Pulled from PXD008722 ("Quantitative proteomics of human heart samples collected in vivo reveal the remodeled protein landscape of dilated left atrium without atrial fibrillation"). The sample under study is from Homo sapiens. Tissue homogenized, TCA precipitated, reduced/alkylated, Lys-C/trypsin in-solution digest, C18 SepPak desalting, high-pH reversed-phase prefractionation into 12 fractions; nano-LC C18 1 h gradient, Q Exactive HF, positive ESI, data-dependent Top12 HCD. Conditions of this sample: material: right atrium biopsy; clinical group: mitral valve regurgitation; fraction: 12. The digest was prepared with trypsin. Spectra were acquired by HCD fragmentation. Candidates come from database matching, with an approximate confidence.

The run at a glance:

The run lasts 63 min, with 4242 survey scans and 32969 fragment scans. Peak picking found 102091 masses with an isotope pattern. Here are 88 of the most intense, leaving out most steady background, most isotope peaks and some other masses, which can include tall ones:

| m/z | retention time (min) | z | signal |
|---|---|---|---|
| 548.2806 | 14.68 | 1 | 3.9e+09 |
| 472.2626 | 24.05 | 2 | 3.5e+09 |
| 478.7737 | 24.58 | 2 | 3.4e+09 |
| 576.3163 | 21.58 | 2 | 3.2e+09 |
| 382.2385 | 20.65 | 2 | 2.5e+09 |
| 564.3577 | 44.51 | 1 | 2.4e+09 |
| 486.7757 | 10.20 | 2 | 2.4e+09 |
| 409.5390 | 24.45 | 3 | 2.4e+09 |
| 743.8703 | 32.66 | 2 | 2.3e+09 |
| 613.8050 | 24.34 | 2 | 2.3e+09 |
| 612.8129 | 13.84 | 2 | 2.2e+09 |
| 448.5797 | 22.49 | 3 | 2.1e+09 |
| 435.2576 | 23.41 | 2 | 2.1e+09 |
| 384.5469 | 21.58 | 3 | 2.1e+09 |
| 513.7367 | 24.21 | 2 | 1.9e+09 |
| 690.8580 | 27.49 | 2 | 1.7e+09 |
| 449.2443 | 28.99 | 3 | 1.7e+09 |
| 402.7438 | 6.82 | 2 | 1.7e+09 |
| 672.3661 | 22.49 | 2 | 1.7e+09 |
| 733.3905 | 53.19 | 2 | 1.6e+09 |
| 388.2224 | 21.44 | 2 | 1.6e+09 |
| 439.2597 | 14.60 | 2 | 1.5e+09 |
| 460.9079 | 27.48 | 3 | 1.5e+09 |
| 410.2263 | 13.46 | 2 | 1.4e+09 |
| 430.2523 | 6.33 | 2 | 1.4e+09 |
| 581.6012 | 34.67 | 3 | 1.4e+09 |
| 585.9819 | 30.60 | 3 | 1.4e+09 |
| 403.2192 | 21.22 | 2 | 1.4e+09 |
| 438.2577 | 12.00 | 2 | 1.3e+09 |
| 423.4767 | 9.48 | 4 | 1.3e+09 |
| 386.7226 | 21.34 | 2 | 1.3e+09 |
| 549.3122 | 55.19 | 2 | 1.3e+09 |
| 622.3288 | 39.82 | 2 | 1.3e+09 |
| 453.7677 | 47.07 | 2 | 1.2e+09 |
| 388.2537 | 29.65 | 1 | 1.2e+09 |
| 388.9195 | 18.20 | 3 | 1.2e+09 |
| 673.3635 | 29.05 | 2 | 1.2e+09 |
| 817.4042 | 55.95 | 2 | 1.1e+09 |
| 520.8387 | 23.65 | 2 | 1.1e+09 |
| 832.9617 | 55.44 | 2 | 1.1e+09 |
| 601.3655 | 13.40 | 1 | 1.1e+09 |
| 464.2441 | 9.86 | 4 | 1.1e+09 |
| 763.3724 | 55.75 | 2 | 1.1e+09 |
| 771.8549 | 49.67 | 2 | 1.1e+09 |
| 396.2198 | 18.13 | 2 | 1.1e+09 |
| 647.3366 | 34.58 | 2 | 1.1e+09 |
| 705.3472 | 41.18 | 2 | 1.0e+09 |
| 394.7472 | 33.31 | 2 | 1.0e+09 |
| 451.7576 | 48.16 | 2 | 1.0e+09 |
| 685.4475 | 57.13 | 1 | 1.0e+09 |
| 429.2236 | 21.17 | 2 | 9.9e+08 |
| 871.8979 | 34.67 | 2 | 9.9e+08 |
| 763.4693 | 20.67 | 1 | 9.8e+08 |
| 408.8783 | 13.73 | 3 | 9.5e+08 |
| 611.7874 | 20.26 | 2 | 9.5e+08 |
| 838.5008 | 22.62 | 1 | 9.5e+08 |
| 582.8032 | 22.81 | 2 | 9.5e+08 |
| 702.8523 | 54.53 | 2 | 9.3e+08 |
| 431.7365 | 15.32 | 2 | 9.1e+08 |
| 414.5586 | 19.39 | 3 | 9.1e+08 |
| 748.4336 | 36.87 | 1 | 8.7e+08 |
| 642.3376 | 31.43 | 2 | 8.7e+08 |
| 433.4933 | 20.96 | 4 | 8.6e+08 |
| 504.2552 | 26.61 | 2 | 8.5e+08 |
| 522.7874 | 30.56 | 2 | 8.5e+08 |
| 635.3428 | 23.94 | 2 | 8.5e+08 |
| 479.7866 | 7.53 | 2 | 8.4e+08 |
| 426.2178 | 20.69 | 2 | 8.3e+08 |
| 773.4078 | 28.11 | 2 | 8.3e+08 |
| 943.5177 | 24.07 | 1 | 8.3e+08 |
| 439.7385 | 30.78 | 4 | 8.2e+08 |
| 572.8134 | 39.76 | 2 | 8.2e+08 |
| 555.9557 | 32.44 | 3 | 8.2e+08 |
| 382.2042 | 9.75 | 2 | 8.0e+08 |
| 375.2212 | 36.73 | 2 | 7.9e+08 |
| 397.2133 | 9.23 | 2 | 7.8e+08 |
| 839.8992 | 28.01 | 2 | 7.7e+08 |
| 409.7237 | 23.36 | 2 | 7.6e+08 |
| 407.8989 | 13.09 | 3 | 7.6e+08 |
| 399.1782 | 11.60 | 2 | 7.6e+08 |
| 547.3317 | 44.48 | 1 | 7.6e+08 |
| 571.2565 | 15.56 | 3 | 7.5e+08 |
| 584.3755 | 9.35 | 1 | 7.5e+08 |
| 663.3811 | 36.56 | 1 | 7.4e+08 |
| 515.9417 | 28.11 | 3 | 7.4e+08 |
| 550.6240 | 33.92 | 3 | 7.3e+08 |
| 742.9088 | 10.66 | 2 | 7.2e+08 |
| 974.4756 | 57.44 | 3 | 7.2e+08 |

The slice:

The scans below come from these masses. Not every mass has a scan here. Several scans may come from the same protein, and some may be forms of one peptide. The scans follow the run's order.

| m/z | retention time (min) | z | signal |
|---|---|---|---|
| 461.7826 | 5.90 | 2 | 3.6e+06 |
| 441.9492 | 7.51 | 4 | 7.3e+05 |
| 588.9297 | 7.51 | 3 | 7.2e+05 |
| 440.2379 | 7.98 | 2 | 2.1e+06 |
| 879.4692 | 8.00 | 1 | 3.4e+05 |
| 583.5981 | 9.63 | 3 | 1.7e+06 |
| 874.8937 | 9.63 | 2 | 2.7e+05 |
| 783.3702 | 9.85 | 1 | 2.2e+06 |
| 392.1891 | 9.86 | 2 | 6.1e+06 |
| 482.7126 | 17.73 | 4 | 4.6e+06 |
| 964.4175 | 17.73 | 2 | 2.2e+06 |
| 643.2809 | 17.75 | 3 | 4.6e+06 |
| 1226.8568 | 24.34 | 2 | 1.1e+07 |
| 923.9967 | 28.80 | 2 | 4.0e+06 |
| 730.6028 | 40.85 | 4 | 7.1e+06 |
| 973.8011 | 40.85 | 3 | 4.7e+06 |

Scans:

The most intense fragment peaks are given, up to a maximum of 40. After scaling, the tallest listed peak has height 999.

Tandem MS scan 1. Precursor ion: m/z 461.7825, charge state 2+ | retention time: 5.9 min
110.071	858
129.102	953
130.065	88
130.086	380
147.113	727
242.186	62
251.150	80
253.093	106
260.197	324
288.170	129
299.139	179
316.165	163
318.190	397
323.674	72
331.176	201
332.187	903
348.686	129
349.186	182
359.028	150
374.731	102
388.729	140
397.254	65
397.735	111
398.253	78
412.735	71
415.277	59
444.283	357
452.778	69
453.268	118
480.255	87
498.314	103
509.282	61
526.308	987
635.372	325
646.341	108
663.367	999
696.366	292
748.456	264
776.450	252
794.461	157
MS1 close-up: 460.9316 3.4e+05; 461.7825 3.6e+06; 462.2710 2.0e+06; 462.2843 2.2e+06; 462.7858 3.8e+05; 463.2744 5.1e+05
Call: RQLQHLK
Assignment confidence: secure, 98%
From: Paralemmin-1 (PALM, O75781)
Explained peaks: 110.071 = imm H; 129.102 = y1-H2O; 130.086 = y1-NH3; 147.113 = y1; 242.186 = y2-H2O; 251.150 = internal HL; 260.197 = y2; 323.674 = b5-NH3++; 332.187 = b5++; 388.729 = b6++; 397.254 = y3; 398.253 = b3; 452.778 = parent-H2O++; 453.268 = parent-NH3++; 498.314 = a4; 509.282 = b4-NH3; 526.308 = b4; 635.372 = a5; 646.341 = b5-NH3; 663.367 = b5; 748.456 = a6; 776.450 = b6

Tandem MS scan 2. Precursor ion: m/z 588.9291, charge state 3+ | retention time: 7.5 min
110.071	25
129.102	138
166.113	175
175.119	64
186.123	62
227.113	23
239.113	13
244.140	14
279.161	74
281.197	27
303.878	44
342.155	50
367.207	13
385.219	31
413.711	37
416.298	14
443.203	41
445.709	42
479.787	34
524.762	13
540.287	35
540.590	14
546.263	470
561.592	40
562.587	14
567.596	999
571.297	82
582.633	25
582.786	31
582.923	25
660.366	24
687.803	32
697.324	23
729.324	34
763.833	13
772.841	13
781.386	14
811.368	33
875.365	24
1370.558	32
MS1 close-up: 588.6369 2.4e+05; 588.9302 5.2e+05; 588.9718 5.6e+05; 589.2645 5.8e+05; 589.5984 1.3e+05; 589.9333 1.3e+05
Call: SRM[Oxidation]GPSGGEGM[Oxidation]EPERR
Assignment confidence: probable, 90%
From: LIM and SH3 domain protein 1 (LASP1, Q14847)
Explained peaks: 166.113 = y2++; 175.119 = y1; 227.113 = b2-NH3; 244.140 = b2; 279.161 = y4++; 413.711 = y7-CH4SO++; 445.709 = y7++; 540.287 = y4-NH3; 567.596 = parent-CH4SO+++; 582.923 = parent-H2O+++; 687.803 = y13++; 811.368 = b9-CH4SO; 875.365 = b9; 1370.558 = b14-CH4SO

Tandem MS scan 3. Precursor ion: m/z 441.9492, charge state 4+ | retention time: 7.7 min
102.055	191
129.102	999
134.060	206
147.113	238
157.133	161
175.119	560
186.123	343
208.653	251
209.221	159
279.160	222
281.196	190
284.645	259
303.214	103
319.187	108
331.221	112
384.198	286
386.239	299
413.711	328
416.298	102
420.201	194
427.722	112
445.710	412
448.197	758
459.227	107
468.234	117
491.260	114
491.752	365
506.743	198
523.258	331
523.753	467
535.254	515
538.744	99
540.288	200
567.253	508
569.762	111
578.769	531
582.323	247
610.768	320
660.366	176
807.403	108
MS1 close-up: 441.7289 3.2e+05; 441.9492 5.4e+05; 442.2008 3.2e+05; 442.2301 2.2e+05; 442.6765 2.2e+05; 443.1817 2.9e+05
Same neutral mass as scan 2, at another charge and at about the same time. The peaks in common include that scan's y1, y4++ and y7++.
Call: SRM[Oxidation]GPSGGEGM[Oxidation]EPERR
Assignment confidence: secure, 99%
From: LIM and SH3 domain protein 1 (LASP1, Q14847)
Explained peaks: 102.055 = imm E; 175.119 = y1; 279.160 = y4++; 331.221 = y2; 384.198 = b4-CH4SO; 413.711 = y7-CH4SO++; 420.201 = a4; 445.710 = y7++; 448.197 = b4; 506.743 = y9-CH4SO++; 535.254 = y10-CH4SO++; 538.744 = y9++; 540.288 = y4-NH3; 567.253 = y10++; 578.769 = y11-CH4SO++; 610.768 = y11++

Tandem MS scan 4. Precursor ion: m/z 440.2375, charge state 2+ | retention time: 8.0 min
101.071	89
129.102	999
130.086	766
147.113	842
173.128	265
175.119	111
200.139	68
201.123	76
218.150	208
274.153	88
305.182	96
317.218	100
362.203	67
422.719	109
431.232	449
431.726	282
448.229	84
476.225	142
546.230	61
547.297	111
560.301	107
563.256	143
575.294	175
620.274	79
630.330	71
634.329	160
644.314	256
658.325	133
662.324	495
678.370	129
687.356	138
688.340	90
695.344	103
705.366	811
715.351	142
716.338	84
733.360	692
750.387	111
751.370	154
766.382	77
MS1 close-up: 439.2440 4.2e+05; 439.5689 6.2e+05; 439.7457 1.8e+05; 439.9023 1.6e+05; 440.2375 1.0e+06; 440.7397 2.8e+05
Call: W[Trp->Kynurenin]REVSAK
Assignment confidence: probable, 85%
From: Succinate-semialdehyde dehydrogenase, mitochondrial (ALDH5A1, P51649)
Explained peaks: 129.102 = y1-H2O; 130.086 = y1-NH3; 147.113 = y1; 200.139 = y2-H2O; 201.123 = y2-NH3; 218.150 = y2; 305.182 = y3; 431.232 = parent-H2O++; 431.726 = parent-NH3++; 448.229 = a3; 476.225 = b3; 547.297 = a4; 575.294 = b4; 634.329 = a5; 644.314 = b5-H2O; 662.324 = b5; 705.366 = a6; 715.351 = b6-H2O; 716.338 = b6-NH3; 733.360 = b6

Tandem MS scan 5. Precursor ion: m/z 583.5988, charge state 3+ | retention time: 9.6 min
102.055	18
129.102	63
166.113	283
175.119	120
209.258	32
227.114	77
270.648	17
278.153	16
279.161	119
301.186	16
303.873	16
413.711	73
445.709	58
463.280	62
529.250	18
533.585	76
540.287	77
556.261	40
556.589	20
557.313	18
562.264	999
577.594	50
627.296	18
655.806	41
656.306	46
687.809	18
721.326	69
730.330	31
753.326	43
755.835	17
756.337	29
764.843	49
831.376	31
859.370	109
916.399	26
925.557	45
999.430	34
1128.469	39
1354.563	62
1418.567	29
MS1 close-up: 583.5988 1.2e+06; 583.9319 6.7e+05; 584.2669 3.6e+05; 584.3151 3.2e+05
Relative to scan 2, the neutral mass is about 15.99 Da lighter. Recurring here: scan 2's y1, y2++, y4++, y7++ and y13++. Moved by the same mass: scan 2's b9 to 859.370.
Call: SRMGPSGGEGM[Oxidation]EPERR
Assignment confidence: secure, 99%
From: LIM and SH3 domain protein 1 (LASP1, Q14847)
Explained peaks: 102.055 = imm E; 166.113 = y2++; 175.119 = y1; 227.114 = b2-NH3; 270.648 = y4-NH3++; 279.161 = y4++; 413.711 = y7-CH4SO++; 445.709 = y7++; 529.250 = b5; 540.287 = y4-NH3; 557.313 = y4; 562.264 = parent-CH4SO+++; 577.594 = parent-H2O+++; 655.806 = y13-CH4SO++; 656.306 = y13-CH4SO++ isotope; 687.809 = y13++; 721.326 = y14-CH4SO++; 730.330 = b8; 753.326 = y14++; 831.376 = y15++; 859.370 = b9; 916.399 = b10; 999.430 = b11-CH4SO; 1128.469 = b12-CH4SO; 1354.563 = b14-CH4SO; 1418.567 = b14

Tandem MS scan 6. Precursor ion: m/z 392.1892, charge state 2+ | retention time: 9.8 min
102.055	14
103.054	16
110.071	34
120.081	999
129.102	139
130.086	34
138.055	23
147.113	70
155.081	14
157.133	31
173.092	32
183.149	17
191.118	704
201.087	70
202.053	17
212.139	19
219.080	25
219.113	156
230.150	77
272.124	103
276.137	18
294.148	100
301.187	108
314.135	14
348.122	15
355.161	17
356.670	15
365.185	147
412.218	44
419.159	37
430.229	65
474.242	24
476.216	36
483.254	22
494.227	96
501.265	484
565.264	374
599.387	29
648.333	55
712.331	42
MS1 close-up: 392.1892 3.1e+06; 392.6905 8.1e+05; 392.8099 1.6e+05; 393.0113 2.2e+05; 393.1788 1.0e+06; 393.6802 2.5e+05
Call: AFAEAM[Oxidation]K
Assignment confidence: secure, 99%
From: Succinate-semialdehyde dehydrogenase, mitochondrial (ALDH5A1, P51649)
Explained peaks: 102.055 = imm E; 120.081 = imm F; 129.102 = y1-H2O; 130.086 = y1-NH3; 147.113 = y1; 173.092 = internal AE-CO; 191.118 = a2; 201.087 = internal AE; 219.080 = internal AM[Oxidation]; 219.113 = b2; 230.150 = y2-CH4SO; 272.124 = internal AEA; 276.137 = y2-H2O; 294.148 = y2; 301.187 = y3-CH4SO; 348.122 = internal EAM[Oxidation]; 356.670 = y6++; 365.185 = y3; 419.159 = internal AEAM[Oxidation]; 430.229 = y4-CH4SO; 476.216 = y4-H2O; 494.227 = y4; 501.265 = y5-CH4SO; 565.264 = y5; 648.333 = y6-CH4SO; 712.331 = y6

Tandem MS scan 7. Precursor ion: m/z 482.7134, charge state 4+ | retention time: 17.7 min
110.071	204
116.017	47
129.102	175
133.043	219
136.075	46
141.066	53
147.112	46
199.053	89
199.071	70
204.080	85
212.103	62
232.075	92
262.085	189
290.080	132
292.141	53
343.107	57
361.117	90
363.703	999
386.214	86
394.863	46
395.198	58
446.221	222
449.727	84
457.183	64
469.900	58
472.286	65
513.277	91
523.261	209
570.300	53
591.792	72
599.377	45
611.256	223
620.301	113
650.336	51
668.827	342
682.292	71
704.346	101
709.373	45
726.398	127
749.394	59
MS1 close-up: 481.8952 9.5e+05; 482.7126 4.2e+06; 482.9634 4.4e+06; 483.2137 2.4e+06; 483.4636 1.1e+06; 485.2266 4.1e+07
Call: C[Carbamidomethyl]EAC[Carbamidomethyl]APGHFGDPSRPGGR
Assignment confidence: secure, 99%
From: Laminin subunit beta-2 (LAMB2, P55268)
Explained peaks: 110.071 = imm H; 133.043 = a1; 204.080 = internal AC[Carbamidomethyl]-CO; 212.103 = internal PGG; 232.075 = internal AC[Carbamidomethyl]; 262.085 = a2; 290.080 = b2; 292.141 = internal PGH; 343.107 = b3-H2O; 361.117 = b3; 363.703 = y7++; 386.214 = y4; 394.863 = y11+++; 395.198 = y11+++ isotope; 446.221 = y13+++; 449.727 = y9++; 457.183 = internal HFGD; 469.900 = y14+++; 523.261 = y10++; 591.792 = y11++; 611.256 = internal PGHFGD; 620.301 = y12++; 668.827 = y13++; 704.346 = y14++; 709.373 = y7-NH3; 726.398 = y7

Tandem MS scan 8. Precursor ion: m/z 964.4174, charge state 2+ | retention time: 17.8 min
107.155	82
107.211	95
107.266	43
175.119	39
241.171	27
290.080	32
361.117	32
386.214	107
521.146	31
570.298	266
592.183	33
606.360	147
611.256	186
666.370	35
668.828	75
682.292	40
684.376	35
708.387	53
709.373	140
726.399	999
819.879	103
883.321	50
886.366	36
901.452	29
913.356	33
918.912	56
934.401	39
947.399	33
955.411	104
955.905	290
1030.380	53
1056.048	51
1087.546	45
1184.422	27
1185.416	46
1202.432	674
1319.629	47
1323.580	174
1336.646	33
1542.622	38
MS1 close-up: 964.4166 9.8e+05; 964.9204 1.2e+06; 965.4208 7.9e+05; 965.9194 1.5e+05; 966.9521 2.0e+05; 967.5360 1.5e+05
The same neutral mass as scan 7, in a different charge state and at about the same time. Recurring here: scan 7's b2, b3, y4, y7 and y13++.
Call: C[Carbamidomethyl]EAC[Carbamidomethyl]APGHFGDPSRPGGR
Assignment confidence: secure, 99%
From: Laminin subunit beta-2 (LAMB2, P55268)
Explained peaks: 175.119 = y1; 290.080 = b2; 361.117 = b3; 386.214 = y4; 521.146 = b4; 592.183 = b5; 611.256 = internal PGHFGD; 668.828 = y13++; 708.387 = y7-H2O; 709.373 = y7-NH3; 726.399 = y7; 819.879 = y16++; 883.321 = b8; 955.411 = parent-H2O++; 955.905 = parent-NH3++; 1030.380 = b9; 1184.422 = b11-H2O; 1202.432 = b11; 1319.629 = y13-NH3; 1336.646 = y13; 1542.622 = b14

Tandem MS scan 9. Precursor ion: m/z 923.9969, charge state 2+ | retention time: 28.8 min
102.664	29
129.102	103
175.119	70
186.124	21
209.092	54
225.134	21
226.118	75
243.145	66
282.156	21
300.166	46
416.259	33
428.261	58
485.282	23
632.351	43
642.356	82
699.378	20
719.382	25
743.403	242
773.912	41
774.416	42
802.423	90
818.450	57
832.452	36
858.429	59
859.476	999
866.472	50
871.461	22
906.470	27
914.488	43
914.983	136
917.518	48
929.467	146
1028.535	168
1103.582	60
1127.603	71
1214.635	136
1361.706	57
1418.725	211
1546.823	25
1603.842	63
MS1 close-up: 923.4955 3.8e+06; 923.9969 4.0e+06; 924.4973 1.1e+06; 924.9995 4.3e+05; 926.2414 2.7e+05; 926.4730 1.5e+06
Call: NKGKGFSVVADTPELQR via the M+1 peak
Assignment confidence: secure, 99%
From: LIM and SH3 domain protein 1 (LASP1, Q14847)
Explained peaks: 175.119 = y1; 186.124 = internal KG; 225.134 = b2-H2O; 226.118 = b2-NH3; 243.145 = b2; 282.156 = b3-H2O; 300.166 = b3; 416.259 = y3; 428.261 = b4; 485.282 = b5; 632.351 = b6; 642.356 = y5; 719.382 = b7; 743.403 = y6; 773.912 = y14++; 774.416 = y14++ isotope; 802.423 = y15++; 818.450 = b8; 858.429 = y7; 866.472 = y16++; 914.488 = parent-H2O++; 914.983 = parent-NH3++; 917.518 = b9; 929.467 = y8; 1028.535 = y9; 1103.582 = b11; 1127.603 = y10; 1214.635 = y11; 1361.706 = y12; 1418.725 = y13; 1546.823 = y14; 1603.842 = y15

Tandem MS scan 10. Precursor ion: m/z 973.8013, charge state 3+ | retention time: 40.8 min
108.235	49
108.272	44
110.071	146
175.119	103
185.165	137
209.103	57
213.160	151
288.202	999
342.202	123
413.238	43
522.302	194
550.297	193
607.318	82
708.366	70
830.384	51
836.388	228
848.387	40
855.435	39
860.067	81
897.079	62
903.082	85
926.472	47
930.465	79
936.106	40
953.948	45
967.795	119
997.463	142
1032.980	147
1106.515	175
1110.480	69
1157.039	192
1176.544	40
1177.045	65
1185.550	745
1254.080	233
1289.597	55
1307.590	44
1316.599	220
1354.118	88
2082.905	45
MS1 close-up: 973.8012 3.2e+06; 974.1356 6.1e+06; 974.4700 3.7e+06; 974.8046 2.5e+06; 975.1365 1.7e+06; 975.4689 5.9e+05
Call: LVEAHGTFASATC[Carbamidomethyl]TVC[Carbamidomethyl]QRPFPGEDIR
Assignment confidence: probable, 90%
From: NAD-dependent protein deacetylase sirtuin-3, mitochondrial (SIRT3, Q9NTG7)
Explained peaks: 110.071 = imm H; 175.119 = y1; 185.165 = a2; 209.103 = internal AH; 213.160 = b2; 288.202 = y2; 342.202 = b3; 413.238 = b4; 522.302 = a5; 550.297 = b5; 607.318 = b6; 708.366 = b7; 855.435 = b8; 860.067 = y23+++; 903.082 = y24+++; 926.472 = b9; 930.465 = y8; 936.106 = y25+++; 953.948 = y16++; 967.795 = parent-H2O+++; 997.463 = y17++; 1032.980 = y18++; 1106.515 = y19++; 1157.039 = y20++; 1176.544 = y21-H2O++; 1177.045 = y21-NH3++; 1185.550 = y21++; 1254.080 = y22++; 1289.597 = y23++; 1307.590 = b24-H2O++; 1316.599 = b24++; 1354.118 = y24++

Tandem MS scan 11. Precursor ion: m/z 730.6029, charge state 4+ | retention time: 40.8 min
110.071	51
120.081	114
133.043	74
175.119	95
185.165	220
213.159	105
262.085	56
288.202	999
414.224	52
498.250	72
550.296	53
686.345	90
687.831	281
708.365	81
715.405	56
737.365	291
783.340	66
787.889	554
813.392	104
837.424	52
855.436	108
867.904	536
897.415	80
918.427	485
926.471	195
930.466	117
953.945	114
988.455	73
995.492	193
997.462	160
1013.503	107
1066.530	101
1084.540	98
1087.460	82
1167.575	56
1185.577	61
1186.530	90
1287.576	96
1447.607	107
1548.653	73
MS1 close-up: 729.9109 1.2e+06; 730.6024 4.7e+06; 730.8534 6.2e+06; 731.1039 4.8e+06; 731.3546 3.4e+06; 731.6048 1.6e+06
The same neutral mass as scan 10, at another charge and at about the same time. The peaks in common include scan 10's b7, b8, b9, y1, y2, y8, y16++ and y17++.
Call: LVEAHGTFASATC[Carbamidomethyl]TVC[Carbamidomethyl]QRPFPGEDIR
Assignment confidence: secure, 99%
From: NAD-dependent protein deacetylase sirtuin-3, mitochondrial (SIRT3, Q9NTG7)
Explained peaks: 110.071 = imm H; 120.081 = imm F; 133.043 = imm C(cam); 175.119 = y1; 185.165 = a2; 213.159 = b2; 262.085 = internal TC[Carbamidomethyl]; 288.202 = y2; 498.250 = b10-H2O++; 550.296 = b5; 686.345 = y6; 687.831 = y11++; 708.365 = b7; 737.365 = y12++; 787.889 = y13++; 837.424 = b8-H2O; 855.436 = b8; 867.904 = y14++; 918.427 = y15++; 926.471 = b9; 930.466 = y8; 953.945 = y16++; 988.455 = y17-H2O++; 995.492 = b10-H2O; 997.462 = y17++; 1013.503 = b10; 1066.530 = b11-H2O; 1084.540 = b11; 1167.575 = b12-H2O; 1185.577 = b12

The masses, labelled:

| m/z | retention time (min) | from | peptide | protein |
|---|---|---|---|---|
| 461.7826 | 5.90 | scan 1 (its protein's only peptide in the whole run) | RQLQHLK | PALM (rests on one peptide) |
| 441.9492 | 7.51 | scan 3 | SRM[Oxidation]GPSGGEGM[Oxidation]EPERR | LASP1 |
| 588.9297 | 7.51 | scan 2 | SRM[Oxidation]GPSGGEGM[Oxidation]EPERR | LASP1 |
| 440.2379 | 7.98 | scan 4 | W[Trp->Kynurenin]REVSAK | ALDH5A1 |
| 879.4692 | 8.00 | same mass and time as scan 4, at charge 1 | W[Trp->Kynurenin]REVSAK | ALDH5A1 |
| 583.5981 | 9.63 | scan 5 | SRMGPSGGEGM[Oxidation]EPERR | LASP1 |
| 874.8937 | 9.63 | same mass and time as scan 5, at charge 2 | SRMGPSGGEGM[Oxidation]EPERR | LASP1 |
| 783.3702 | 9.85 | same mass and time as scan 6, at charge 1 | AFAEAM[Oxidation]K | ALDH5A1 |
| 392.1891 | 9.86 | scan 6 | AFAEAM[Oxidation]K | ALDH5A1 |
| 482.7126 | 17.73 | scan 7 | C[Carbamidomethyl]EAC[Carbamidomethyl]APGHFGDPSRPGGR | LAMB2 |
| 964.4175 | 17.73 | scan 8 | C[Carbamidomethyl]EAC[Carbamidomethyl]APGHFGDPSRPGGR | LAMB2 |
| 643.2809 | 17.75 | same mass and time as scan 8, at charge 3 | C[Carbamidomethyl]EAC[Carbamidomethyl]APGHFGDPSRPGGR | LAMB2 |
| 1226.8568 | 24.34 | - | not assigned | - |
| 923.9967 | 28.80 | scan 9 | NKGKGFSVVADTPELQR via the M+1 peak | LASP1 |
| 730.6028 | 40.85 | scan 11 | LVEAHGTFASATC[Carbamidomethyl]TVC[Carbamidomethyl]QRPFPGEDIR | SIRT3 |
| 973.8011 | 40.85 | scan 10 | LVEAHGTFASATC[Carbamidomethyl]TVC[Carbamidomethyl]QRPFPGEDIR | SIRT3 |

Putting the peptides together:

- Scans 2, 3, 5 and 9: 2 peptides of LIM and SH3 domain protein 1 (LASP1, Q14847). These scans cover residues 93-109 and 129-144 of its 261 residues.
- Scans 4 and 6: 2 peptides of Succinate-semialdehyde dehydrogenase, mitochondrial (ALDH5A1, P51649). These scans cover residues 112-118 and 359-365 of its 535 residues.